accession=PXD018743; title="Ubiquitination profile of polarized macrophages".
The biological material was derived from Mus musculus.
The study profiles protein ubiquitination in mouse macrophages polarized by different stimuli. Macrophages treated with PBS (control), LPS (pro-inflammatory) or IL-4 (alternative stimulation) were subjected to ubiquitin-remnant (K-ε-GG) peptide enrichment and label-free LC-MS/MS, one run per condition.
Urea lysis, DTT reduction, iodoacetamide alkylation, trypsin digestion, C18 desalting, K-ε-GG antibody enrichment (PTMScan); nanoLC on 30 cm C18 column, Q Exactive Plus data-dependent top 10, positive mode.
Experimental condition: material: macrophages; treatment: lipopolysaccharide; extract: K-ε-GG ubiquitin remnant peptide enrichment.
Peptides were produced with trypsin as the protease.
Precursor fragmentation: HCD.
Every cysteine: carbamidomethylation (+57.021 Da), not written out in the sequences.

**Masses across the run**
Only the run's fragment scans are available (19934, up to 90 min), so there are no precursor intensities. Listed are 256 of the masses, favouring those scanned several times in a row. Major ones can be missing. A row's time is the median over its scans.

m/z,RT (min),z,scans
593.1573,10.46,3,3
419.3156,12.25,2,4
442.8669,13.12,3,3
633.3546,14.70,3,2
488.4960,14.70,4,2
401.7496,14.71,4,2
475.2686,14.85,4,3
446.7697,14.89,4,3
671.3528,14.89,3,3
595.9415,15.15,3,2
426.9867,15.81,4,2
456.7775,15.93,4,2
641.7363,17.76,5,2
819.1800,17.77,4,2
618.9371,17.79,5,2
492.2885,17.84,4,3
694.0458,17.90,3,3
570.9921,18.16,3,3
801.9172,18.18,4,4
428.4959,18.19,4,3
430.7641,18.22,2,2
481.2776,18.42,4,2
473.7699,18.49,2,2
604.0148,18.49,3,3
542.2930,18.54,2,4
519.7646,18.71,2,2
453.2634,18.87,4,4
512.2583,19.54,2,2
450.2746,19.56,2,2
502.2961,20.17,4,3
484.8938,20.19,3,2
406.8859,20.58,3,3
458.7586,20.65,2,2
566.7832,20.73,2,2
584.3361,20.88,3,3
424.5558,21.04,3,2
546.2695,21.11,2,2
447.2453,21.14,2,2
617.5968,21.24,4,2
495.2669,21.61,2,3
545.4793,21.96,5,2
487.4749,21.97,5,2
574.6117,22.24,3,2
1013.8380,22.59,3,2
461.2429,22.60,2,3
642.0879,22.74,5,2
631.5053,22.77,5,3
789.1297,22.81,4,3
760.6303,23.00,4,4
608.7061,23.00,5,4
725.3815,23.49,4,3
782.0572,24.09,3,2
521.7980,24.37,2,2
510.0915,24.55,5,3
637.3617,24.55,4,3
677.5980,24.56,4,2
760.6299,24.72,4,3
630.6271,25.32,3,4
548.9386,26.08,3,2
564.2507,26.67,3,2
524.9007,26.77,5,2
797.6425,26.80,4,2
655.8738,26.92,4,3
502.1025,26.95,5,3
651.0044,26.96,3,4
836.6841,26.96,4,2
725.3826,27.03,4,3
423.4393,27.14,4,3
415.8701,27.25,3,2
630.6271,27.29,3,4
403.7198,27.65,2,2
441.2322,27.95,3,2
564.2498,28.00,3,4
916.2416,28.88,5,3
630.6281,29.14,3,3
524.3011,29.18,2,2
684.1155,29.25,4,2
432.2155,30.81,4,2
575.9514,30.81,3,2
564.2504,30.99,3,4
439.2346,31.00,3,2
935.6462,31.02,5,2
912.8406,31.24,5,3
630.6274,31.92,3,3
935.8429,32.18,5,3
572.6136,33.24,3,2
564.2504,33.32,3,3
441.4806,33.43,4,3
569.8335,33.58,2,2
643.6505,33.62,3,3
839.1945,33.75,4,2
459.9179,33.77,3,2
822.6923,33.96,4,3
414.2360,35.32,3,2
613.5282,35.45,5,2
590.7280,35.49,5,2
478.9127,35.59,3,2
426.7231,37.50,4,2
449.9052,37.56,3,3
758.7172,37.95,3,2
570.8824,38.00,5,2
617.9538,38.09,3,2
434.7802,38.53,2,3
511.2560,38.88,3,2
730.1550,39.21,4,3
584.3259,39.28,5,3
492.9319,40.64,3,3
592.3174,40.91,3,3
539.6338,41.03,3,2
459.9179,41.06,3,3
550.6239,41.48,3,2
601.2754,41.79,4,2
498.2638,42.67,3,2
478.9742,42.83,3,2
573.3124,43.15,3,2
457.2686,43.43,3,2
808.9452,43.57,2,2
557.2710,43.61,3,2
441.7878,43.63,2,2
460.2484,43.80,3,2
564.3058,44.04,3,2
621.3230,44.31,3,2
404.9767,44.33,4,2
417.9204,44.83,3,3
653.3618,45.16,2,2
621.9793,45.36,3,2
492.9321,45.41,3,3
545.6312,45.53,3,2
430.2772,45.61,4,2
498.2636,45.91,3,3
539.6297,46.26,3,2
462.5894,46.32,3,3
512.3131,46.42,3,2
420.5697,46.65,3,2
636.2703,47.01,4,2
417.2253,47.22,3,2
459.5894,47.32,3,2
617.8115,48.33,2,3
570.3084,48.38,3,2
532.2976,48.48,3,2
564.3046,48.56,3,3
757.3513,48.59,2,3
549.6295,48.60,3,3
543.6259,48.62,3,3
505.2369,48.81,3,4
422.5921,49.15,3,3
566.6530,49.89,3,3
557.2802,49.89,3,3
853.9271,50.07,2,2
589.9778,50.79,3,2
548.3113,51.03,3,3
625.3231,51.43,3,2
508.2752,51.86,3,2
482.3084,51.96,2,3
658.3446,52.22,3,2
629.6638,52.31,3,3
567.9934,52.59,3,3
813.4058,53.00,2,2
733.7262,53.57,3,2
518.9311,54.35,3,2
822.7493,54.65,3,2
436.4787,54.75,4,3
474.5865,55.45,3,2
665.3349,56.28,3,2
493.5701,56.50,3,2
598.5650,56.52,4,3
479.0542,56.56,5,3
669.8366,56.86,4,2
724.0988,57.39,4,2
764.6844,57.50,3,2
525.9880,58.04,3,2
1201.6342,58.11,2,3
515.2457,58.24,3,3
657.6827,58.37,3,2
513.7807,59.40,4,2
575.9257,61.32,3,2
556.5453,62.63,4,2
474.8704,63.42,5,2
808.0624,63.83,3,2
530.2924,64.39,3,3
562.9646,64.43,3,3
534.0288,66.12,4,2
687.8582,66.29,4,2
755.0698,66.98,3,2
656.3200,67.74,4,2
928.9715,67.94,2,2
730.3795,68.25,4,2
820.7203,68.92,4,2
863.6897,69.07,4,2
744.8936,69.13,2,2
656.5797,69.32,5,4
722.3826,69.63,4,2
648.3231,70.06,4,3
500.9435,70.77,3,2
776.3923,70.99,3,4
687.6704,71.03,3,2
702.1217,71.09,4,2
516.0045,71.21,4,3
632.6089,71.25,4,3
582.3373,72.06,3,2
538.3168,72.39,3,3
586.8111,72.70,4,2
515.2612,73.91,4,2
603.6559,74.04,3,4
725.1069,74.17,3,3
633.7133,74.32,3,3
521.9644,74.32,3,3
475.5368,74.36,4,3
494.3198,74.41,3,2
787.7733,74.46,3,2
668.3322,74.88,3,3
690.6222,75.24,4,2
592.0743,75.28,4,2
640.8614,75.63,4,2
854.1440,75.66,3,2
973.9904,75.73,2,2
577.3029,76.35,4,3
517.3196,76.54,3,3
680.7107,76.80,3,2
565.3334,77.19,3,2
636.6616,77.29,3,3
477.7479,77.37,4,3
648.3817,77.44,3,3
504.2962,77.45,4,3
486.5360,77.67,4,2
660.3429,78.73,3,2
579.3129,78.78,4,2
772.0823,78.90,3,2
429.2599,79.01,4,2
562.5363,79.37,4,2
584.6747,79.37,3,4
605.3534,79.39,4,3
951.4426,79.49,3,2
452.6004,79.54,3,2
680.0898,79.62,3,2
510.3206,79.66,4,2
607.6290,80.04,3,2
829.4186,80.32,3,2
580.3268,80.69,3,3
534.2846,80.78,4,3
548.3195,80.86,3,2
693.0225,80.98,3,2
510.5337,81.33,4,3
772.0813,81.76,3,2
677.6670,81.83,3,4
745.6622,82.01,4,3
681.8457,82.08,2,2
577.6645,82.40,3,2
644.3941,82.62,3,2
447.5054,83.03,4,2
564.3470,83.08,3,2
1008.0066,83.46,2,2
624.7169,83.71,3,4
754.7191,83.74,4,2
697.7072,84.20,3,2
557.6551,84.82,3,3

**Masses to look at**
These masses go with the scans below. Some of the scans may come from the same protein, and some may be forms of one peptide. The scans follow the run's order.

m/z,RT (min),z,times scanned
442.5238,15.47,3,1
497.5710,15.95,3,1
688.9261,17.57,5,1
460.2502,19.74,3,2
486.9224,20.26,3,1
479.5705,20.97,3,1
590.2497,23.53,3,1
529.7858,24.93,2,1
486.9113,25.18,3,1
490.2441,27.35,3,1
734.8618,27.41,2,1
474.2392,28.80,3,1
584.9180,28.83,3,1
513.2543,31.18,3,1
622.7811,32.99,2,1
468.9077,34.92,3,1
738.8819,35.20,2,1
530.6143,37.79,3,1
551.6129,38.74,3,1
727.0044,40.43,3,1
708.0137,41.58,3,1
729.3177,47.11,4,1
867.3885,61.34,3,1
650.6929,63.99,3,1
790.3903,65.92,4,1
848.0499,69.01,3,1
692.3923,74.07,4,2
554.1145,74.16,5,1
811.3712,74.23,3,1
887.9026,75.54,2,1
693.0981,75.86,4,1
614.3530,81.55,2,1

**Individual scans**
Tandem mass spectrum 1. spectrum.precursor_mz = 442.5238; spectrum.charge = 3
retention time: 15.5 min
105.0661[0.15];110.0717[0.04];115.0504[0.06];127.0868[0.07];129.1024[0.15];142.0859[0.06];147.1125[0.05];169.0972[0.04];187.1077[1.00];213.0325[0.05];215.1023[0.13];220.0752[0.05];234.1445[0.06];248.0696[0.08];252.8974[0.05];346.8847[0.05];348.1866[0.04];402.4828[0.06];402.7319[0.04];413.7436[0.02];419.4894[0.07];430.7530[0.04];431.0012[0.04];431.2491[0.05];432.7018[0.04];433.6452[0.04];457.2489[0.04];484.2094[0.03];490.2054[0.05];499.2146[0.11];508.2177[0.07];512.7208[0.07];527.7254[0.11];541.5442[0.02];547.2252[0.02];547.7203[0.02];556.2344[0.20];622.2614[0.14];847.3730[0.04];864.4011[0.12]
Interpretation: DVSCK(gg)NCNSK (confidence 99%)
Source protein: Protein yippee-like 5 (Ypel5, P62700)
Explained peaks: 147.1125 is y1 | 234.1445 is y2 | 348.1866 is y3 | 508.2177 is y4 | 622.2614 is y5 | 864.4011 is y6 | 432.7018 is y6^2 | 512.7208 is y7^2 | 556.2344 is y8^2 | 215.1023 is b2 | 129.1024 is y1-18 | 490.2054 is y4-18 | 847.3730 is y6-17 | 547.2252 is y8-18^2 | 547.7203 is y8-17^2 | 187.1077 is a2 | 220.0752 is internal SC-28 | 248.0696 is internal SC

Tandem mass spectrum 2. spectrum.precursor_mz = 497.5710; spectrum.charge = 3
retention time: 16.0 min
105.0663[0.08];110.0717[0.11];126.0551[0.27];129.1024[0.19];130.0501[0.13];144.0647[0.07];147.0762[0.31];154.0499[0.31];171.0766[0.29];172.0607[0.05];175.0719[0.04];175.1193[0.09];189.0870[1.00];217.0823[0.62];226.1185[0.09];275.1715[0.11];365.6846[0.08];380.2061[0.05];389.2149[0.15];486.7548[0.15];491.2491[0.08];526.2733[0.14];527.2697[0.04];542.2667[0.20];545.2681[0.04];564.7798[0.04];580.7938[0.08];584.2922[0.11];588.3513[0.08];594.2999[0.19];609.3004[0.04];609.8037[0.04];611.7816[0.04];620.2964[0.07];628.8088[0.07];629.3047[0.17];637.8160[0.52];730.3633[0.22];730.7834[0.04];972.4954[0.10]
Interpretation: SESSQK(gg)GFHNKQ (confidence 99%)
Source protein: Coiled-coil domain-containing protein 50 (Ccdc50, Q810U5)
Explained peaks: 147.0762 is y1 | 275.1715 is y2 | 389.2149 is y3 | 526.2733 is y4 | 730.3633 is y6 | 365.6846 is y6^2 | 972.4954 is y7 | 486.7548 is y7^2 | 594.2999 is y9^2 | 637.8160 is y10^2 | 217.0823 is b2 | 130.0501 is y1-17 | 542.2667 is y8-17^2 | 628.8088 is y10-18^2 | 629.3047 is y10-17^2 | 189.0870 is a2 | 175.0719 is internal SS | 380.2061 is internal HNK | 527.2697 is internal FHNK | 545.2681 is internal SSQK(gg) | 584.2922 is internal K(gg)GFH | 110.0717 is imm. H

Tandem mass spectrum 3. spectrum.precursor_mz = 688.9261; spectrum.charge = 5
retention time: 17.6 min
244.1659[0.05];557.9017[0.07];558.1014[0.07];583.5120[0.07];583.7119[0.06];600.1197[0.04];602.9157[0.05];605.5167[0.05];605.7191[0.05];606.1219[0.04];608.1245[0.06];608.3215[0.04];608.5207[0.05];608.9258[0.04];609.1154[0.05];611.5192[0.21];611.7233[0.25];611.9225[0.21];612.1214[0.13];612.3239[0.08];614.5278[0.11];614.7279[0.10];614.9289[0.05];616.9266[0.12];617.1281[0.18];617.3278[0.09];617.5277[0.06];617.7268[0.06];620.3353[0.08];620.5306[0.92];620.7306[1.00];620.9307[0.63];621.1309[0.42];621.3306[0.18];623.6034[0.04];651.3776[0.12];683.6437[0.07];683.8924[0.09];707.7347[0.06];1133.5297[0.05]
Interpretation: no peptide assigned

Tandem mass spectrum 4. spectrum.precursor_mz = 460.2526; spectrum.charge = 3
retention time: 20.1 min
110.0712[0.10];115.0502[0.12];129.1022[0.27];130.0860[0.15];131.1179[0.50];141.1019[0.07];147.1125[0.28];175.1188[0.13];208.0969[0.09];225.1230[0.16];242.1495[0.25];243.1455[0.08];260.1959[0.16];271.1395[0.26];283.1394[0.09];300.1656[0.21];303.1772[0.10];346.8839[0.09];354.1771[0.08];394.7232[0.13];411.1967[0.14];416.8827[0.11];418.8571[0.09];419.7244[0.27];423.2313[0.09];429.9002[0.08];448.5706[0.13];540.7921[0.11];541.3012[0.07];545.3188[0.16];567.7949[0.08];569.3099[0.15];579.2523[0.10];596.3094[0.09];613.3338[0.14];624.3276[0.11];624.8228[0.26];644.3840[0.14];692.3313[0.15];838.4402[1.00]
Interpretation: LQGK(gg)PQSHELK (confidence 99%)
Source protein: NudC domain-containing protein 3 (Nudcd3, Q8R1N4)
Explained peaks: 147.1125 is y1 | 260.1959 is y2 | 613.3338 is y5 | 838.4402 is y7 | 419.7244 is y7^2 | 540.7921 is y8^2 | 242.1495 is b2 | 129.1022 is y1-18 | 130.0860 is y1-17 | 596.3094 is y5-17 | 624.3276 is y10-18^2 | 624.8228 is y10-17^2 | 225.1230 is b2-17 | 300.1656 is internal GK(gg) | 579.2523 is internal PQSHE | 692.3313 is internal PQSHEL | 110.0712 is imm. H

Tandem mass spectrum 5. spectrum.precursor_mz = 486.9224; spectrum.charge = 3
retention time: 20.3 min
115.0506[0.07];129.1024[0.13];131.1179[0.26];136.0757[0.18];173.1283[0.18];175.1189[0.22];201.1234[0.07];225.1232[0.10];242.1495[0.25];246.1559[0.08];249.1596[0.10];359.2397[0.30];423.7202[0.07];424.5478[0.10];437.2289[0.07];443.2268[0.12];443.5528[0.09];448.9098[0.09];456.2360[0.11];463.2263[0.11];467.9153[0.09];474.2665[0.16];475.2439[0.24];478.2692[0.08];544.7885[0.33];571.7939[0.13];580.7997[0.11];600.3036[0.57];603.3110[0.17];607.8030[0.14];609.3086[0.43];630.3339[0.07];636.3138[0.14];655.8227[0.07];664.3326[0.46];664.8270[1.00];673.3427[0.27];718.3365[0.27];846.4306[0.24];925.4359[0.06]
Interpretation: IQEK(gg)KDEDIAR (confidence 99%)
Source protein: Coiled-coil domain-containing protein 50 (Ccdc50, Q810U5)
Explained peaks: 175.1189 is y1 | 246.1559 is y2 | 359.2397 is y3 | 474.2665 is y4 | 603.3110 is y5 | 718.3365 is y6 | 846.4306 is y7 | 423.7202 is y7^2 | 544.7885 is y8^2 | 609.3086 is y9^2 | 673.3427 is y10^2 | 242.1495 is b2 | 600.3036 is y9-18^2 | 664.3326 is y10-18^2 | 664.8270 is y10-17^2 | 225.1232 is b2-17

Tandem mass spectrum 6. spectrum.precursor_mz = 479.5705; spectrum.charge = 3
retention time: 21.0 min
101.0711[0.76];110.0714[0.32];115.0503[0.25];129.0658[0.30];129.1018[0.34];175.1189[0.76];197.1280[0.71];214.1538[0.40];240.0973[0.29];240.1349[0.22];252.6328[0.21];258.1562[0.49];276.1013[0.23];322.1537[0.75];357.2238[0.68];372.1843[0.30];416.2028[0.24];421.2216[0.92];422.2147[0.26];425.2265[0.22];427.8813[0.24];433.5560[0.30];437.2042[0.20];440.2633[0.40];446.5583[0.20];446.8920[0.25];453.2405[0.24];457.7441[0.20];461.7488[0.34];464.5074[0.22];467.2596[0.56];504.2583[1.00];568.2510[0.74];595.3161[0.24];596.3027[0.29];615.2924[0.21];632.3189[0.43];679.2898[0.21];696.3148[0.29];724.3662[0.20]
Interpretation: QLK(gg)EQQM(ox)VM(ox)R (confidence 99%)
Source protein: Protein transport protein Sec61 subunit alpha isoform 1 (Sec61a1, P61620) (or a close relative)
Explained peaks: 175.1189 is y1 | 322.1537 is y2 | 421.2216 is y3 | 568.2510 is y4 | 696.3148 is y5 | 258.1562 is y2-64 | 357.2238 is y3-64 | 504.2583 is y4-64 | 632.3189 is y5-64 | 679.2898 is y5-17 | 467.2596 is b3-17 | 595.3161 is b4-18 | 596.3027 is b4-17 | 724.3662 is b5-17 | 101.0711 is a1 | 214.1538 is a2

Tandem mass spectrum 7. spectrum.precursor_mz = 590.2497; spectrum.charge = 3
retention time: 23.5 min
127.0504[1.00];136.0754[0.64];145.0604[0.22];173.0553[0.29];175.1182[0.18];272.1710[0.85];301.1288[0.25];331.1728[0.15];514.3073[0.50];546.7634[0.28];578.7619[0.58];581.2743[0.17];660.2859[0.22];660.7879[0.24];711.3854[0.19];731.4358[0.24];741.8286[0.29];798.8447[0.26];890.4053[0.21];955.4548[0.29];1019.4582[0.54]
Interpretation: GDNYYHEDGGM(ox)K(gg)PR (confidence 99%)
Source protein: Coiled-coil domain-containing protein 50 (Ccdc50, Q810U5)
Explained peaks: 175.1182 is y1 | 272.1710 is y2 | 514.3073 is y3 | 331.1728 is y4^2 | 890.4053 is y7 | 1019.4582 is y8 | 578.7619 is y9^2 | 660.2859 is y10^2 | 741.8286 is y11^2 | 798.8447 is y12^2 | 173.0553 is b2 | 711.3854 is y6-64 | 955.4548 is y8-64 | 546.7634 is y9-64^2 | 145.0604 is a2 | 301.1288 is internal YH | 136.0754 is imm. Y | 660.7879 is y10^2 isotope

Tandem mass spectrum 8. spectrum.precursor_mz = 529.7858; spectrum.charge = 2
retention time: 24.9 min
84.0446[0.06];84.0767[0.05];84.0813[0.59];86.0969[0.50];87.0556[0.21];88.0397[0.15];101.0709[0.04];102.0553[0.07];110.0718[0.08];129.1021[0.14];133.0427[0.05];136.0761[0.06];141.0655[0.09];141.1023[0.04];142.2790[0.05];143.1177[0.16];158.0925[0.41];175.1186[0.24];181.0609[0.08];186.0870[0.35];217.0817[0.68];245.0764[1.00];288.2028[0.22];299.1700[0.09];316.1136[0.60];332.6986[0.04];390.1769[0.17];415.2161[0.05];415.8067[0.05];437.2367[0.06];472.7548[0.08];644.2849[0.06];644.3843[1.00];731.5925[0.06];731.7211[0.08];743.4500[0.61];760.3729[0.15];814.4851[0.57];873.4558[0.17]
Interpretation: DEAVNK(gg)IR (confidence 90%)
Source protein: Polyribonucleotide nucleotidyltransferase 1, mitochondrial (Pnpt1, Q8K1R3)
Explained peaks: 175.1186 is y1 | 288.2028 is y2 | 644.3843 is y4 | 743.4500 is y5 | 814.4851 is y6 | 245.0764 is b2 | 316.1136 is b3 | 158.0925 is y1-17 | 88.0397 is a1 | 217.0817 is a2 | 84.0446 is imm. E-18 | 86.0969 is imm. L/I | 87.0556 is imm. N | 102.0553 is imm. E

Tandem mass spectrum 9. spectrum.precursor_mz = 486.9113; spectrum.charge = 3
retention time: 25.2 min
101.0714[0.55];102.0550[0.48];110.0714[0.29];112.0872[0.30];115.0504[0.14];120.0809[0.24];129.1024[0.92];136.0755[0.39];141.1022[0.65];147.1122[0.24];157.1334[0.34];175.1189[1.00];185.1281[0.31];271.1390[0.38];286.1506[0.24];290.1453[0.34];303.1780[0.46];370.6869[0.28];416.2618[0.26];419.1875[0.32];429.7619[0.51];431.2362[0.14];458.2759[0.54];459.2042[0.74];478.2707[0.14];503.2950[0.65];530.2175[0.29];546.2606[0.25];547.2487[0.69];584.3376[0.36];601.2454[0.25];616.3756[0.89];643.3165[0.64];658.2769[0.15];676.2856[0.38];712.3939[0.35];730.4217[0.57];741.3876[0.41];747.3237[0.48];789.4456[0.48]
Interpretation: VK(gg)ELQAEQEDR (confidence 99%)
Source protein: Vigilin (Hdlbp, Q8VDJ3)
Explained peaks: 175.1189 is y1 | 290.1453 is y2 | 419.1875 is y3 | 547.2487 is y4 | 676.2856 is y5 | 747.3237 is y6 | 584.3376 is b4 | 712.3939 is b5 | 530.2175 is y4-17 | 658.2769 is y5-18 | 101.0714 is imm. Q | 102.0550 is imm. E | 112.0872 is imm. R-17

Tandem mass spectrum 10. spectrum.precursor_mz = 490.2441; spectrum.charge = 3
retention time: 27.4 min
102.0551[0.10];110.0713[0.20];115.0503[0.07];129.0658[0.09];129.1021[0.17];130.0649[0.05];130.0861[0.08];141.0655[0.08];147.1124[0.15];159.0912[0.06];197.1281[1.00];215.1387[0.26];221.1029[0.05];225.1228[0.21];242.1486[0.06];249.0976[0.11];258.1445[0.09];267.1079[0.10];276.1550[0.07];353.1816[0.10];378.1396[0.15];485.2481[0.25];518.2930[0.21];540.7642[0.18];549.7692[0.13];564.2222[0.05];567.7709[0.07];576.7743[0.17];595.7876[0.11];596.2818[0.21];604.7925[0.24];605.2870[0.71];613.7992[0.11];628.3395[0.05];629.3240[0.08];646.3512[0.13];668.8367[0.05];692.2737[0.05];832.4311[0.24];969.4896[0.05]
Interpretation: ELQEHWQK(gg)EK (confidence 99%)
Source protein: Sorting nexin-20 (Snx20, Q9D2Y5)
Explained peaks: 147.1124 is y1 | 276.1550 is y2 | 518.2930 is y3 | 646.3512 is y4 | 832.4311 is y5 | 969.4896 is y6 | 485.2481 is y6^2 | 549.7692 is y7^2 | 613.7992 is y8^2 | 129.1021 is y1-18 | 130.0861 is y1-17 | 258.1445 is y2-18 | 628.3395 is y4-18 | 629.3240 is y4-17 | 540.7642 is y7-18^2 | 604.7925 is y8-18^2 | 605.2870 is y8-17^2 | 225.1228 is b2-18 | 353.1816 is b3-18 | 102.0551 is a1 | 215.1387 is a2 | 242.1486 is internal LQ | 249.0976 is internal EH-18 | 267.1079 is internal EH | 110.0713 is imm. H | 159.0912 is imm. W

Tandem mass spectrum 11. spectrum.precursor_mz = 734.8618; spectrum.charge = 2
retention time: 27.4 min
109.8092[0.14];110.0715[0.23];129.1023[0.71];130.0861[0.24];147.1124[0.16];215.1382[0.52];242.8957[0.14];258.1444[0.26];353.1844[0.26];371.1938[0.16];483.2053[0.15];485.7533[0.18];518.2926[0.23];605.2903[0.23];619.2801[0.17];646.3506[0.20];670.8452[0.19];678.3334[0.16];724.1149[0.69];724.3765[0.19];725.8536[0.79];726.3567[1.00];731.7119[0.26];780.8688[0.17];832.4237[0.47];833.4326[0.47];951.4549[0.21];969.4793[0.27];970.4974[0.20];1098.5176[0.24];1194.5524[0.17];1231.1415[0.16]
Same neutral mass as scan 10, in a different charge state and at about the same time. Recurring here: scan 10's y1, y3, y4, y5 and y6.
Interpretation: ELQEHWQK(gg)EK (confidence 99%)
Source protein: Sorting nexin-20 (Snx20, Q9D2Y5)
Explained peaks: 147.1124 is y1 | 518.2926 is y3 | 646.3506 is y4 | 832.4237 is y5 | 969.4793 is y6 | 1098.5176 is y7 | 371.1938 is b3 | 129.1023 is y1-18 | 130.0861 is y1-17 | 258.1444 is y2-18 | 605.2903 is y8-17^2 | 353.1844 is b3-18 | 483.2053 is b4-17 | 619.2801 is b5-18 | 215.1382 is a2 | 725.8536 is precursor-18^2 | 726.3567 is precursor-17^2 | 110.0715 is imm. H | 833.4326 is y5 isotope

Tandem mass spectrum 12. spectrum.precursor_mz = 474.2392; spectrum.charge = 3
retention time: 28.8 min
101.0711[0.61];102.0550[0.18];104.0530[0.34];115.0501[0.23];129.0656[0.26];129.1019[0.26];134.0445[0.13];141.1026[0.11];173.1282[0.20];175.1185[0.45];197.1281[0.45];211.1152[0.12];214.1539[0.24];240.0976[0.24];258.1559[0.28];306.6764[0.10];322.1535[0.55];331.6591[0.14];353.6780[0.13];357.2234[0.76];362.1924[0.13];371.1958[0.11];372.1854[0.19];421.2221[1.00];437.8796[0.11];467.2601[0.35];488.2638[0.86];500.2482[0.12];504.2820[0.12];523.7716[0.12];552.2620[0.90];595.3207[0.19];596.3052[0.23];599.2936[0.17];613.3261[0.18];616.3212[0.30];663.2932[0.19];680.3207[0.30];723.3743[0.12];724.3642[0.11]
Relative to scan 6, the neutral mass is about 15.99 Da lighter. The peaks in common include that scan's y1, y2 and y3. Shifted by that mass: scan 6's y4 to 552.2620, y5 to 680.3207.
Interpretation: QLK(gg)EQQMVM(ox)R (confidence 99%)
Source protein: Protein transport protein Sec61 subunit alpha isoform 1 (Sec61a1, P61620) (or a close relative)
Explained peaks: 175.1185 is y1 | 322.1535 is y2 | 421.2221 is y3 | 211.1152 is y3^2 | 552.2620 is y4 | 680.3207 is y5 | 613.3261 is b4 | 371.1958 is b5^2 | 258.1559 is y2-64 | 357.2234 is y3-64 | 488.2638 is y4-64 | 616.3212 is y5-64 | 663.2932 is y5-17 | 467.2601 is b3-17 | 595.3207 is b4-18 | 596.3052 is b4-17 | 723.3743 is b5-18 | 724.3642 is b5-17 | 362.1924 is b5-18^2 | 101.0711 is a1 | 214.1539 is a2 | 372.1854 is internal K(gg)E | 500.2482 is internal K(gg)EQ | 102.0550 is imm. E | 104.0530 is imm. M

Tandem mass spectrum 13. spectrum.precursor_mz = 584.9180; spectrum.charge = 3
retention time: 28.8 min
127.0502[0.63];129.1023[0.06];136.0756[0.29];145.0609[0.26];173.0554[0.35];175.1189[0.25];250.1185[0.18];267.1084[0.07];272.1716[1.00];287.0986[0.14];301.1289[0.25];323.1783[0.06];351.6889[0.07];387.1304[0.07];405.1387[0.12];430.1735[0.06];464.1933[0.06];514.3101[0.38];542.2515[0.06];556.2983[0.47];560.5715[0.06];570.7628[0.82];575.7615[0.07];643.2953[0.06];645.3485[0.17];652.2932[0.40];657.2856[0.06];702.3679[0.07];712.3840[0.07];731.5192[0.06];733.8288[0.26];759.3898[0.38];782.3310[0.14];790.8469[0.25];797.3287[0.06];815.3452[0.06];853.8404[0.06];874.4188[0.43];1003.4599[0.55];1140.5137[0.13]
Relative to scan 7, this peptide measures about 16.00 Da lighter. Shared peaks include scan 7's b2, y1, y2 and y3. Shifted by that mass, divided by the ion's charge: that scan's y4^2 to 323.1783, y7 to 874.4188, y8 to 1003.4599, y9^2 to 570.7628, y10^2 to 652.2932.
Interpretation: GDNYYHEDGGMK(gg)PR (confidence 99%)
Source protein: Coiled-coil domain-containing protein 50 (Ccdc50, Q810U5)
Explained peaks: 175.1189 is y1 | 272.1716 is y2 | 514.3101 is y3 | 645.3485 is y4 | 323.1783 is y4^2 | 702.3679 is y5 | 351.6889 is y5^2 | 759.3898 is y6 | 874.4188 is y7 | 1003.4599 is y8 | 1140.5137 is y9 | 570.7628 is y9^2 | 652.2932 is y10^2 | 733.8288 is y11^2 | 790.8469 is y12^2 | 173.0554 is b2 | 287.0986 is b3 | 643.2953 is y10-18^2 | 782.3310 is y12-17^2 | 145.0609 is a2 | 267.1084 is internal HE | 301.1289 is internal YH | 430.1735 is internal YHE | 464.1933 is internal YYH | 136.0756 is imm. Y

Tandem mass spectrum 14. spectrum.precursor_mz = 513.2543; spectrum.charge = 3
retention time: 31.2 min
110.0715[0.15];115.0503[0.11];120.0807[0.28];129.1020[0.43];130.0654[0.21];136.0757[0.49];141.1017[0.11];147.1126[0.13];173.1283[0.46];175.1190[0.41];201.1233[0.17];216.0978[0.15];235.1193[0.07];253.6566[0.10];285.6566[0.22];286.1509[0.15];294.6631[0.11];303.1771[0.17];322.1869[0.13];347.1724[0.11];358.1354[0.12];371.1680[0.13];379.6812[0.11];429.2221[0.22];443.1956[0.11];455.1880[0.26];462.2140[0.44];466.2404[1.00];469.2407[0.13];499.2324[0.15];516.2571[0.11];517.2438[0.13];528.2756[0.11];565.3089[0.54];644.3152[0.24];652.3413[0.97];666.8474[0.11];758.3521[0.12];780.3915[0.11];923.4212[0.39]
Interpretation: K(gg)WSQNQSVYQR (confidence 99%)
Source protein: RNA/RNP complex-1-interacting phosphatase (Dusp11, Q6NXK5)
Explained peaks: 175.1190 is y1 | 303.1771 is y2 | 466.2404 is y3 | 565.3089 is y4 | 652.3413 is y5 | 780.3915 is y6 | 429.2221 is b2 | 516.2571 is b3 | 644.3152 is b4 | 758.3521 is b5 | 379.6812 is b5^2 | 286.1509 is y2-17 | 499.2324 is b3-17 | 371.1680 is b5-17^2 | 216.0978 is internal SQ | 136.0757 is imm. Y

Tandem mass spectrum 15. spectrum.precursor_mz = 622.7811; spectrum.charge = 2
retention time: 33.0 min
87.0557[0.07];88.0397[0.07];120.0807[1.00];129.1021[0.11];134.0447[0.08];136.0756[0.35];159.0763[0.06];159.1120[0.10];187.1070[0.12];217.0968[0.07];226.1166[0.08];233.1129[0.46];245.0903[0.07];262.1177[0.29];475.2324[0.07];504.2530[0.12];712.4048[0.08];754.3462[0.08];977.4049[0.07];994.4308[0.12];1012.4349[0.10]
Interpretation: FNK(gg)SYNGSVD (confidence 99%)
Source protein: Integrin beta (Itgb5, Q6PE70)
Explained peaks: 134.0447 is y1 | 233.1129 is y2 | 262.1177 is b2 | 504.2530 is b3 | 754.3462 is b5 | 1012.4349 is b8 | 245.0903 is b2-17 | 994.4308 is b8-18 | 159.1120 is internal SV-28 | 187.1070 is internal SV | 87.0557 is imm. N | 88.0397 is imm. D | 120.0807 is imm. F | 136.0756 is imm. Y

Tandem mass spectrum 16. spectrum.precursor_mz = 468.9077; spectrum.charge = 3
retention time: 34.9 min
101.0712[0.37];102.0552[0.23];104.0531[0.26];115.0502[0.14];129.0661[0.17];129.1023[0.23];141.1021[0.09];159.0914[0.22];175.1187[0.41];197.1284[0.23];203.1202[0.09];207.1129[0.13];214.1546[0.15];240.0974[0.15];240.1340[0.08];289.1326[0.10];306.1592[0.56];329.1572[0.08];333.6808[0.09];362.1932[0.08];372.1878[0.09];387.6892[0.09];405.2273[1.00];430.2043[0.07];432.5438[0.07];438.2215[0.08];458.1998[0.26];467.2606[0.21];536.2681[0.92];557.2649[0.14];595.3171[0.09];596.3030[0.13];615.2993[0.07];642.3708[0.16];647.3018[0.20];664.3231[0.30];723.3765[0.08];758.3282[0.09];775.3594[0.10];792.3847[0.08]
Against scan 12, this peptide measures about 15.99 Da lighter. The peaks in common include that scan's y1. Moved by the same mass, divided by the ion's charge: that scan's y2 to 306.1592, y3 to 405.2273, y3^2 to 203.1202, y4 to 536.2681, y5 to 664.3231.
Interpretation: QLK(gg)EQQMVMR (confidence 99%)
Source protein: Protein transport protein Sec61 subunit alpha isoform 1 (Sec61a1, P61620) (or a close relative)
Explained peaks: 175.1187 is y1 | 306.1592 is y2 | 405.2273 is y3 | 203.1202 is y3^2 | 536.2681 is y4 | 664.3231 is y5 | 792.3847 is y6 | 289.1326 is y2-17 | 647.3018 is y5-17 | 775.3594 is y6-17 | 467.2606 is b3-17 | 595.3171 is b4-18 | 596.3030 is b4-17 | 723.3765 is b5-18 | 362.1932 is b5-18^2 | 101.0712 is a1 | 214.1546 is a2 | 372.1878 is internal K(gg)E | 102.0552 is imm. E | 104.0531 is imm. M

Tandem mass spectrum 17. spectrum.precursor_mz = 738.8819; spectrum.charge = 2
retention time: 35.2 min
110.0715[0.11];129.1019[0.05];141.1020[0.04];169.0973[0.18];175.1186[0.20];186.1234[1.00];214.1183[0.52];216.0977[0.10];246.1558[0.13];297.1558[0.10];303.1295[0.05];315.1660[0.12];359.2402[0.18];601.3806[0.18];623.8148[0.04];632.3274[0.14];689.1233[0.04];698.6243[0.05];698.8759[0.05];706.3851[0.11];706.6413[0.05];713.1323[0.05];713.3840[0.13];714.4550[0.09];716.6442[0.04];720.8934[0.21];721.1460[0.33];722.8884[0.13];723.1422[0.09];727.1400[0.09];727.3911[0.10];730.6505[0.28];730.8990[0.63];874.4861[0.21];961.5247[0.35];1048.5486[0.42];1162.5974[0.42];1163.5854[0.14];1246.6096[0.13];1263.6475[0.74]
Interpretation: NVTNSSCLK(gg)LAR (confidence 99%)
Source protein: WD repeat and SOCS box-containing protein 1 (Wsb1, O54927)
Explained peaks: 175.1186 is y1 | 246.1558 is y2 | 359.2402 is y3 | 601.3806 is y4 | 714.4550 is y5 | 874.4861 is y6 | 961.5247 is y7 | 1048.5486 is y8 | 1162.5974 is y9 | 1263.6475 is y10 | 632.3274 is y10^2 | 214.1183 is b2 | 315.1660 is b3 | 1246.6096 is y10-17 | 623.8148 is y10-17^2 | 297.1558 is b3-18 | 186.1234 is a2 | 216.0977 is internal TN | 303.1295 is internal TNS

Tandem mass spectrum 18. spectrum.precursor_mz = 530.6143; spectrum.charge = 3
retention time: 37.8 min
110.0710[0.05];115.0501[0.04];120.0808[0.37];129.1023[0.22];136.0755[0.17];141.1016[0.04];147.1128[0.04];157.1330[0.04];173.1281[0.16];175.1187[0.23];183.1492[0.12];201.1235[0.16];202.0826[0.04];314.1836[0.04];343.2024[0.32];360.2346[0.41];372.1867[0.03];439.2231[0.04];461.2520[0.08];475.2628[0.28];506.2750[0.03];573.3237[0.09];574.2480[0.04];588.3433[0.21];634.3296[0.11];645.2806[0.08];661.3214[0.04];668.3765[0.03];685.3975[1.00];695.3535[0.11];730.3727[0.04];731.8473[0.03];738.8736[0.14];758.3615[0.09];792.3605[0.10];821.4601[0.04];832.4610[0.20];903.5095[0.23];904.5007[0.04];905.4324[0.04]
Interpretation: ISDEK(gg)AFPLDGKR (confidence 99%)
Source protein: Poly(A) RNA polymerase GLD2 (Tent2, Q91YI6)
Explained peaks: 175.1187 is y1 | 360.2346 is y3 | 475.2628 is y4 | 588.3433 is y5 | 685.3975 is y6 | 343.2024 is y6^2 | 832.4610 is y7 | 903.5095 is y8 | 573.3237 is y9^2 | 695.3535 is y11^2 | 738.8736 is y12^2 | 201.1235 is b2 | 758.3615 is b6 | 905.4324 is b7 | 668.3765 is y6-17 | 730.3727 is y12-17^2 | 173.1281 is a2 | 314.1836 is internal K(gg)A | 372.1867 is internal EK(gg) | 461.2520 is internal K(gg)AF | 574.2480 is internal SDEK(gg) | 120.0808 is imm. F

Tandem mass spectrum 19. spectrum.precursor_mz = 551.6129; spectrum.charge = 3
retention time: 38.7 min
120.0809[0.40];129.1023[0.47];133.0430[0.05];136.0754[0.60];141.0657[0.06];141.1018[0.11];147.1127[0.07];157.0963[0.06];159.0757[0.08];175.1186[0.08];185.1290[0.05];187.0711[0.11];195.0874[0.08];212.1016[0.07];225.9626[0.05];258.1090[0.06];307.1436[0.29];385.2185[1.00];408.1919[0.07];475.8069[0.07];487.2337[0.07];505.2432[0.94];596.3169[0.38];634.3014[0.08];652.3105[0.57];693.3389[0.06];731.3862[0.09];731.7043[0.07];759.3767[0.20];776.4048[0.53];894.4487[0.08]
Interpretation: RIDPNYK(gg)FPTCK (confidence 99%)
Source protein: Triacylglycerol hydrolase DDHD2 (Ddhd2, Q80Y98)
Explained peaks: 147.1127 is y1 | 307.1436 is y2 | 408.1919 is y3 | 505.2432 is y4 | 652.3105 is y5 | 894.4487 is y6 | 385.2185 is b3 | 596.3169 is b5 | 759.3767 is b6 | 129.1023 is y1-18 | 487.2337 is y4-18 | 634.3014 is y5-18 | 731.3862 is a6 | 212.1016 is internal PN | 120.0809 is imm. F | 133.0430 is imm. C(cam) | 136.0754 is imm. Y

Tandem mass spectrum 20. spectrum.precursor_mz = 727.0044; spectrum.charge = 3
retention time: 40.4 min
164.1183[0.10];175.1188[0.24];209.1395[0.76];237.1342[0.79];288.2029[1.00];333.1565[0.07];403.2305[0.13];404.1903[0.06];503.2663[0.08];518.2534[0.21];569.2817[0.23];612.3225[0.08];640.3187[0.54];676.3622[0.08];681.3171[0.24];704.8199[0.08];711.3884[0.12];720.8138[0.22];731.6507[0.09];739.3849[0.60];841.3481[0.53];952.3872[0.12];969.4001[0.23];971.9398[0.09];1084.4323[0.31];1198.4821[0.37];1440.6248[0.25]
Interpretation: HVFGQAVK(gg)NDQCYDDIR (confidence 99%)
Source protein: Coronin-1C (Coro1c, Q9WUM4)
Explained peaks: 175.1188 is y1 | 288.2029 is y2 | 403.2305 is y3 | 518.2534 is y4 | 681.3171 is y5 | 841.3481 is y6 | 969.4001 is y7 | 1084.4323 is y8 | 1198.4821 is y9 | 1440.6248 is y10 | 720.8138 is y10^2 | 971.9398 is y15^2 | 237.1342 is b2 | 569.2817 is b5 | 640.3187 is b6 | 739.3849 is b7 | 952.3872 is y7-17 | 209.1395 is a2 | 612.3225 is a6 | 711.3884 is a7 | 333.1565 is internal FGQ | 404.1903 is internal FGQA

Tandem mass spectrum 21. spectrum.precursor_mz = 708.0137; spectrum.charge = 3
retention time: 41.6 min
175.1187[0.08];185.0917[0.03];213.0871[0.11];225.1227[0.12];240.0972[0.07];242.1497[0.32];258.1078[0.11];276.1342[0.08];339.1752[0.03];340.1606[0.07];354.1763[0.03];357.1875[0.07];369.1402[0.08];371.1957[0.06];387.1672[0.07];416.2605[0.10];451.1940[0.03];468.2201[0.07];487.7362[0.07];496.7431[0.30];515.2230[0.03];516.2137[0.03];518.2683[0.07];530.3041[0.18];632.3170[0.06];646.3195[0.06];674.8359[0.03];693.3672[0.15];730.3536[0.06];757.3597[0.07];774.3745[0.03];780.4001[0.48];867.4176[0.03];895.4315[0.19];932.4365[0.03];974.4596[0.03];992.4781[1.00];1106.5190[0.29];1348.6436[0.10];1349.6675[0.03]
Interpretation: IQEQFQK(gg)NPDSYNGAIR (confidence 99%)
Source protein: NudC domain-containing protein 3 (Nudcd3, Q8R1N4)
Explained peaks: 175.1187 is y1 | 416.2605 is y4 | 530.3041 is y5 | 693.3672 is y6 | 780.4001 is y7 | 895.4315 is y8 | 992.4781 is y9 | 496.7431 is y9^2 | 1106.5190 is y10 | 674.8359 is y11^2 | 242.1497 is b2 | 371.1957 is b3 | 646.3195 is b5 | 774.3745 is b6 | 974.4596 is b16^2 | 487.7362 is y9-18^2 | 730.3536 is y12-17^2 | 867.4176 is y14-18^2 | 932.4365 is y15-17^2 | 225.1227 is b2-17 | 185.0917 is internal PD-28 | 213.0871 is internal PD | 240.0972 is internal QE-18 | 258.1078 is internal QE | 276.1342 is internal QF | 357.1875 is internal K(gg)N | 518.2683 is internal FQK(gg) | 632.3170 is internal FQK(gg)N

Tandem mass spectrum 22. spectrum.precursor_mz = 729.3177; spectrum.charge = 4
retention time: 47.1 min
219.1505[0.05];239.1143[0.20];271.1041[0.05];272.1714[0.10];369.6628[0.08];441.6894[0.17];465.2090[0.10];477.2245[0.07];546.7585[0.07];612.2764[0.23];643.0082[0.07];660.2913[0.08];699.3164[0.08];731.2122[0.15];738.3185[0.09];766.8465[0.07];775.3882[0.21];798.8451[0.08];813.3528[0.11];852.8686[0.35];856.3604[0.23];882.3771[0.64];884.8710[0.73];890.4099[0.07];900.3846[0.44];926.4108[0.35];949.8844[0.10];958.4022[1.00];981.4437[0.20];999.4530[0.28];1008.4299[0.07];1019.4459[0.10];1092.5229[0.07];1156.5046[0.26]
Against scan 7, the neutral mass is about 1145.51 Da heavier. Shared peaks include that scan's y2, y7, y8, y10^2 and y12^2.
Interpretation: HTPEFSGGSVFGDNYYHEDGGM(ox)K(gg)PR (confidence 99%)
Source protein: Coiled-coil domain-containing protein 50 (Ccdc50, Q810U5)
Explained peaks: 272.1714 is y2 | 775.3882 is y6 | 890.4099 is y7 | 1019.4459 is y8 | 1156.5046 is y9 | 660.2913 is y10^2 | 798.8451 is y12^2 | 856.3604 is y13^2 | 884.8710 is y14^2 | 958.4022 is y15^2 | 926.4108 is y24^3 | 239.1143 is b2 | 465.2090 is b4 | 612.2764 is b5 | 699.3164 is b6 | 813.3528 is b8 | 900.3846 is b9 | 999.4530 is b10 | 1092.5229 is y9-64 | 766.8465 is y12-64^2 | 852.8686 is y14-64^2 | 949.8844 is y15-17^2 | 738.3185 is b7-18 | 369.6628 is b7-18^2 | 882.3771 is b9-18 | 441.6894 is b9-18^2 | 981.4437 is b10-18

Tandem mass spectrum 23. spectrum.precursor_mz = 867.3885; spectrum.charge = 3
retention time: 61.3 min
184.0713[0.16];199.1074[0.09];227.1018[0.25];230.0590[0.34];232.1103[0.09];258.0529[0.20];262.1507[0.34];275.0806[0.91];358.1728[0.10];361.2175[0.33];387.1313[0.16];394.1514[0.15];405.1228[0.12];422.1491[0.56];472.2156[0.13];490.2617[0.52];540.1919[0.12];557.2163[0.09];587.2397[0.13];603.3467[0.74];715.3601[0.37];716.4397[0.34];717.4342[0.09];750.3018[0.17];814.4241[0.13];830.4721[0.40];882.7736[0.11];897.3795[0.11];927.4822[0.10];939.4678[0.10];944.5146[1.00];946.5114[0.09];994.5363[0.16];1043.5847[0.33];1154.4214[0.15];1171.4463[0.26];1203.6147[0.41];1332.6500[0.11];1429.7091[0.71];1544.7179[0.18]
Interpretation: CNFYDNK(gg)DPECVNNLLEVSR (confidence 99%)
Source protein: Lysosomal protective protein (Ctsa, P16675)
Explained peaks: 262.1507 is y2 | 361.2175 is y3 | 490.2617 is y4 | 603.3467 is y5 | 830.4721 is y7 | 944.5146 is y8 | 1043.5847 is y9 | 1203.6147 is y10 | 1332.6500 is y11 | 1429.7091 is y12 | 715.3601 is y12^2 | 275.0806 is b2 | 422.1491 is b3 | 1171.4463 is b8 | 927.4822 is y8-17 | 258.0529 is b2-17 | 405.1228 is b3-17 | 1154.4214 is b8-17 | 394.1514 is a3 | 199.1074 is internal PE-28 | 227.1018 is internal PE | 358.1728 is internal K(gg)D | 387.1313 is internal PEC | 472.2156 is internal DNK(gg) | 587.2397 is internal DNK(gg)D

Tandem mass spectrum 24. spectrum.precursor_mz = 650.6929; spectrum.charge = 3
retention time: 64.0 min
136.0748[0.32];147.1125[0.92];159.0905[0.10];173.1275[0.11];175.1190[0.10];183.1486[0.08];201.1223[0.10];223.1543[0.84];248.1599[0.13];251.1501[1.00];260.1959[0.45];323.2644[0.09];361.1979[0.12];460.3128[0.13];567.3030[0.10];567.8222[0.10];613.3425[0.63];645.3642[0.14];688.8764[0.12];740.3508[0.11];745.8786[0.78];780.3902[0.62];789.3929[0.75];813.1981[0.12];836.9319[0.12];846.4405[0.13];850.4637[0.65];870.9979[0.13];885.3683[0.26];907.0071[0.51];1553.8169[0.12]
Interpretation: HLQLAIRGDEELDSLIK (confidence 90%)
Source protein: Histone H2A.Z (H2az1, P0C0S6) (or a close relative)
Explained peaks: 147.1125 is y1 | 260.1959 is y2 | 460.3128 is y4 | 850.4637 is y15^2 | 907.0071 is y16^2 | 251.1501 is b2 | 567.3030 is b10^2 | 745.8786 is b13^2 | 789.3929 is b14^2 | 361.1979 is b3-18 | 780.3902 is b14-18^2 | 836.9319 is b15-18^2 | 223.1543 is a2 | 173.1275 is internal SL-28 | 201.1223 is internal SL

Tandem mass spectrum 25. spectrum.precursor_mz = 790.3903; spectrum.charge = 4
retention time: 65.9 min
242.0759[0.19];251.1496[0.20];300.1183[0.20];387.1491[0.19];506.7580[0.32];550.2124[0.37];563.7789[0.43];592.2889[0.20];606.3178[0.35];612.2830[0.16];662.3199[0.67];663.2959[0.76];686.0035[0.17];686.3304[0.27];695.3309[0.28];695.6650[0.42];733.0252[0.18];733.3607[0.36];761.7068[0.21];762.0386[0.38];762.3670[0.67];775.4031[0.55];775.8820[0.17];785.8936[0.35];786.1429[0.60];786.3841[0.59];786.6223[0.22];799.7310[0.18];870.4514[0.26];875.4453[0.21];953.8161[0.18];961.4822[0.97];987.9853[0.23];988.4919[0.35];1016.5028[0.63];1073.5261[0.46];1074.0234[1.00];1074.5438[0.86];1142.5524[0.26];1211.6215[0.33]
Interpretation: unknown

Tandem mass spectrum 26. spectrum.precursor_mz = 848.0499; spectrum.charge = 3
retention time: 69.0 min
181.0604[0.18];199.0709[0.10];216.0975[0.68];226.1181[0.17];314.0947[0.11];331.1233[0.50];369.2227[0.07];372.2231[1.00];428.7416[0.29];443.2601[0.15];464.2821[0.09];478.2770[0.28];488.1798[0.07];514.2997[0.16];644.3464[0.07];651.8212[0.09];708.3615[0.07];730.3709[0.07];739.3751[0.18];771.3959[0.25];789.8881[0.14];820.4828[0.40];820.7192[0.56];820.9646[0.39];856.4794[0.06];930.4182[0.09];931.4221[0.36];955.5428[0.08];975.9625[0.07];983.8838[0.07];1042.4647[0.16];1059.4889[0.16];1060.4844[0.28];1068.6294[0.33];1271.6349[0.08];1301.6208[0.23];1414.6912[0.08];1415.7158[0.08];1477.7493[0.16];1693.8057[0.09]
Interpretation: SQDFDWADYLK(gg)QCGAEAAPQK (confidence 99%)
Source protein: Scm-like with four MBT domains protein 1 (Sfmbt1, Q9JMD1)
Explained peaks: 372.2231 is y3 | 443.2601 is y4 | 514.2997 is y5 | 771.3959 is y8 | 931.4221 is y9 | 1059.4889 is y10 | 1301.6208 is y11 | 216.0975 is b2 | 331.1233 is b3 | 1042.4647 is y10-17 | 199.0709 is b2-17 | 314.0947 is b3-17 | 226.1181 is internal PQ

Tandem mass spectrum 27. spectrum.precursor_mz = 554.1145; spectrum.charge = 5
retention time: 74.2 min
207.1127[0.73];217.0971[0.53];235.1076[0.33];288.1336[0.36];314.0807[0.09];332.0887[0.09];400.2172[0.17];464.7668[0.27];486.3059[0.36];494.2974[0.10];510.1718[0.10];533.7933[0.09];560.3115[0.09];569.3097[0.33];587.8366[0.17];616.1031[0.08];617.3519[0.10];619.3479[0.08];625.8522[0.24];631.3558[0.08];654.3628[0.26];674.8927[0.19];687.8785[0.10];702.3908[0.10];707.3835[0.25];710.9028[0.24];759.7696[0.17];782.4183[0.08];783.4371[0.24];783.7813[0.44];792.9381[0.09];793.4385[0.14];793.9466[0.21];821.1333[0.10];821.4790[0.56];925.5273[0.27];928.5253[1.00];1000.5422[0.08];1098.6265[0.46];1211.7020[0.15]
Interpretation: FSALASQLVHAPPVHLGIPSLHSFIK (confidence 90%)
Source protein: Kinesin-like protein KIF20A (Kif20a, P97329)
Explained peaks: 494.2974 is y4 | 631.3558 is y5 | 928.5253 is y8 | 464.7668 is y8^2 | 1098.6265 is y10 | 1211.7020 is y11 | 674.8927 is y12^2 | 821.4790 is y15^2 | 925.5273 is y17^2 | 617.3519 is y17^3 | 759.7696 is y21^3 | 783.4371 is y22^3 | 821.1333 is y23^3 | 235.1076 is b2 | 217.0971 is b2-18 | 288.1336 is b3-18 | 207.1127 is a2 | 400.2172 is internal LASQ

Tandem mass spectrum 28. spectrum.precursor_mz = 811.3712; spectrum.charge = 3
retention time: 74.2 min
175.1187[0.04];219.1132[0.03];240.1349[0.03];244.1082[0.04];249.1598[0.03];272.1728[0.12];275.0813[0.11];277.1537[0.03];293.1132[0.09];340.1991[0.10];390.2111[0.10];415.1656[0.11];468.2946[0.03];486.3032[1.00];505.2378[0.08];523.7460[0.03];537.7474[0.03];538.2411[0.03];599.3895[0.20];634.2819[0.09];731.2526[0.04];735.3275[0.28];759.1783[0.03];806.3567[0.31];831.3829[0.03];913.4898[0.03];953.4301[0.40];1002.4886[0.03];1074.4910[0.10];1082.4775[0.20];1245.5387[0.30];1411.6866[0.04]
Interpretation: NCNSK(gg)LGWIYEFATEDSQR (confidence 99%)
Source protein: Protein yippee-like 5 (Ypel5, P62700)
Explained peaks: 175.1187 is y1 | 390.2111 is y3 | 505.2378 is y4 | 634.2819 is y5 | 735.3275 is y6 | 806.3567 is y7 | 953.4301 is y8 | 1082.4775 is y9 | 1245.5387 is y10 | 275.0813 is b2 | 831.3829 is b6 | 1074.4910 is b8 | 537.7474 is b8^2 | 219.1132 is internal FA | 244.1082 is internal GW | 249.1598 is internal IY-28 | 277.1537 is internal IY | 293.1132 is internal YE

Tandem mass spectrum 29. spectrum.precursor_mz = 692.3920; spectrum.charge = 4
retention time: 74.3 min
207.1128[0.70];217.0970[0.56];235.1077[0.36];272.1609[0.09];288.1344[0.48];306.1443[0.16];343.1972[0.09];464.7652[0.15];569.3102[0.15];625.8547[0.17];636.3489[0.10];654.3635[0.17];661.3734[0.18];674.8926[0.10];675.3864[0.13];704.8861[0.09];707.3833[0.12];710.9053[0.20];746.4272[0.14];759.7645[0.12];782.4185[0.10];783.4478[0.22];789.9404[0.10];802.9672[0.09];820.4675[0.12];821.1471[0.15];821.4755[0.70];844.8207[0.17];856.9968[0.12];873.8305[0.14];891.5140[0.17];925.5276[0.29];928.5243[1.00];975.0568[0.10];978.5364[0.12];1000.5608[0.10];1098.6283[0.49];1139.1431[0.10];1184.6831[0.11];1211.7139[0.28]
The same neutral mass as scan 27, at another charge and at about the same time. The peaks in common include scan 27's y10, y11, y12^2, y15^2, y17^2, y21^3, y22^3 and y23^3.
Interpretation: FSALASQLVHAPPVHLGIPSLHSFIK (confidence 99%)
Source protein: Kinesin-like protein KIF20A (Kif20a, P97329)
Explained peaks: 928.5243 is y8 | 464.7652 is y8^2 | 1098.6283 is y10 | 1211.7139 is y11 | 674.8926 is y12^2 | 821.4755 is y15^2 | 856.9968 is y16^2 | 925.5276 is y17^2 | 975.0568 is y18^2 | 1139.1431 is y21^2 | 759.7645 is y21^3 | 783.4478 is y22^3 | 821.1471 is y23^3 | 844.8207 is y24^3 | 873.8305 is y25^3 | 235.1077 is b2 | 306.1443 is b3 | 217.0970 is b2-18 | 288.1344 is b3-18 | 207.1128 is a2 | 272.1609 is internal SAL | 343.1972 is internal SALA

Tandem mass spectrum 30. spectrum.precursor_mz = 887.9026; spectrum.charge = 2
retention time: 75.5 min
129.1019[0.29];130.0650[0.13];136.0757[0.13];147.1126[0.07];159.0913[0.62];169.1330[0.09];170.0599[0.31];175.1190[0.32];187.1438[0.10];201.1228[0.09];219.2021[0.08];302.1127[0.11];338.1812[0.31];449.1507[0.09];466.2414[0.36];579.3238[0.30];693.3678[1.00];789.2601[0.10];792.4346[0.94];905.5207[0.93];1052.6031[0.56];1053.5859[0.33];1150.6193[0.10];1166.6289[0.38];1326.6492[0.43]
Interpretation: WDM(ox)CNFLVNLQYR (confidence 99%)
Source protein: Lysosomal protective protein (Ctsa, P16675)
Explained peaks: 175.1190 is y1 | 338.1812 is y2 | 466.2414 is y3 | 579.3238 is y4 | 693.3678 is y5 | 792.4346 is y6 | 905.5207 is y7 | 1166.6289 is y9 | 1326.6492 is y10 | 302.1127 is b2 | 449.1507 is b3 | 136.0757 is imm. Y | 159.0913 is imm. W

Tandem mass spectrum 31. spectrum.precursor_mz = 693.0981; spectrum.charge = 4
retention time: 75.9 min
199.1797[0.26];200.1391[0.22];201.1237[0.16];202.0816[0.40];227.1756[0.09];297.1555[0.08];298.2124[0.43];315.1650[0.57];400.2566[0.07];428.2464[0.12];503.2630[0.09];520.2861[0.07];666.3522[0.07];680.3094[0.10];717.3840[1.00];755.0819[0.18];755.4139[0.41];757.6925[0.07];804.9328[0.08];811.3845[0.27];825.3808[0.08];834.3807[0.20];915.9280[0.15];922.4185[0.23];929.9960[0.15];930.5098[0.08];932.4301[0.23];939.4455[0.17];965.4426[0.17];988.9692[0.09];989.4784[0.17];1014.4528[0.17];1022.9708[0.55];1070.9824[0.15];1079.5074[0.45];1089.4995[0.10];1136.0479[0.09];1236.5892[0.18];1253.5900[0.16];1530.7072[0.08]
Interpretation: not identified

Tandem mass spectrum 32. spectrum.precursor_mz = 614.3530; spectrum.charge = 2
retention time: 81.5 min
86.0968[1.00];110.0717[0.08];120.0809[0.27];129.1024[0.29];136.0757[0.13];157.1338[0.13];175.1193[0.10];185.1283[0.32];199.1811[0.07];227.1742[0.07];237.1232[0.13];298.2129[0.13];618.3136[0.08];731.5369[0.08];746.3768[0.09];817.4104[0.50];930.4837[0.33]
Interpretation: ALLLAQWAWR (confidence 99%)
Source protein: Transducin beta-like protein 3 (Tbl3, Q8C4J7)
Explained peaks: 175.1193 is y1 | 618.3136 is y4 | 746.3768 is y5 | 817.4104 is y6 | 930.4837 is y7 | 185.1283 is b2 | 298.2129 is b3 | 157.1338 is a2 | 199.1811 is internal LL-28 | 227.1742 is internal LL | 86.0968 is imm. L/I

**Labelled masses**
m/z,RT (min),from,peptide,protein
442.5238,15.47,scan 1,DVSCK(gg)NCNSK,Ypel5
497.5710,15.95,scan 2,SESSQK(gg)GFHNKQ,Ccdc50
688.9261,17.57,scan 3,unassigned,-
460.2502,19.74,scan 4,LQGK(gg)PQSHELK,Nudcd3
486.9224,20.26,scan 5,IQEK(gg)KDEDIAR,Ccdc50
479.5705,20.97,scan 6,QLK(gg)EQQM(ox)VM(ox)R,Sec61a1 (or a close relative)
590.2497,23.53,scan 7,GDNYYHEDGGM(ox)K(gg)PR,Ccdc50
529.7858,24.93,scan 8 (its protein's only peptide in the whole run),DEAVNK(gg)IR,Pnpt1 (rests on one peptide)
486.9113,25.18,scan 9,VK(gg)ELQAEQEDR,Hdlbp
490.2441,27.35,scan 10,ELQEHWQK(gg)EK,Snx20
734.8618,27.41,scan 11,ELQEHWQK(gg)EK,Snx20
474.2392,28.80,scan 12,QLK(gg)EQQMVM(ox)R,Sec61a1 (or a close relative)
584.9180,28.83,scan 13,GDNYYHEDGGMK(gg)PR,Ccdc50
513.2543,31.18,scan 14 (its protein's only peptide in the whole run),K(gg)WSQNQSVYQR,Dusp11 (rests on one peptide)
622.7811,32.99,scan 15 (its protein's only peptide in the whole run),FNK(gg)SYNGSVD,Itgb5 (rests on one peptide)
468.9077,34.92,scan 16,QLK(gg)EQQMVMR,Sec61a1 (or a close relative)
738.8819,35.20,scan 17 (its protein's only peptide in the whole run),NVTNSSCLK(gg)LAR,Wsb1 (rests on one peptide)
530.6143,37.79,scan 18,ISDEK(gg)AFPLDGKR,Tent2
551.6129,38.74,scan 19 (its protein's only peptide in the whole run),RIDPNYK(gg)FPTCK,Ddhd2 (rests on one peptide)
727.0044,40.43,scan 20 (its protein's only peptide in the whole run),HVFGQAVK(gg)NDQCYDDIR,Coro1c (rests on one peptide)
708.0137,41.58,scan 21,IQEQFQK(gg)NPDSYNGAIR,Nudcd3
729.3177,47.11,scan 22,HTPEFSGGSVFGDNYYHEDGGM(ox)K(gg)PR,Ccdc50
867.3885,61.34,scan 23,CNFYDNK(gg)DPECVNNLLEVSR,Ctsa
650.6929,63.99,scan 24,HLQLAIRGDEELDSLIK,H2az1 (or a close relative)
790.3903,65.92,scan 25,unassigned,-
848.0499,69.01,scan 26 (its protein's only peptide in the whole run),SQDFDWADYLK(gg)QCGAEAAPQK,Sfmbt1 (rests on one peptide)
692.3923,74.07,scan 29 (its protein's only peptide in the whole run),FSALASQLVHAPPVHLGIPSLHSFIK,Kif20a (rests on one peptide)
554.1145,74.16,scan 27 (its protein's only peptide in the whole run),FSALASQLVHAPPVHLGIPSLHSFIK,Kif20a (rests on one peptide)
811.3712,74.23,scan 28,NCNSK(gg)LGWIYEFATEDSQR,Ypel5
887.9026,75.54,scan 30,WDM(ox)CNFLVNLQYR,Ctsa
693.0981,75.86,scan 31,unassigned,-
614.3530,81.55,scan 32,ALLLAQWAWR,Tbl3

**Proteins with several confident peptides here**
- Scans 1 and 28: 2 peptides of Protein yippee-like 5 (Ypel5, P62700). These scans cover residues 70-93 of its 121 residues.
- Scans 2, 5, 7, 13 and 22: 4 peptides of Coiled-coil domain-containing protein 50 (Ccdc50, Q810U5). These scans cover residues 104-114, 130-154 and 294-305 of its 305 residues.
- Scans 4 and 21: 2 peptides of NudC domain-containing protein 3 (Nudcd3, Q8R1N4). These scans cover residues 173-189 and 318-328 of its 363 residues.
- Scans 23 and 30: 2 peptides of Lysosomal protective protein (Ctsa, P16675). These scans cover residues 241-260 and 353-365 of its 474 residues.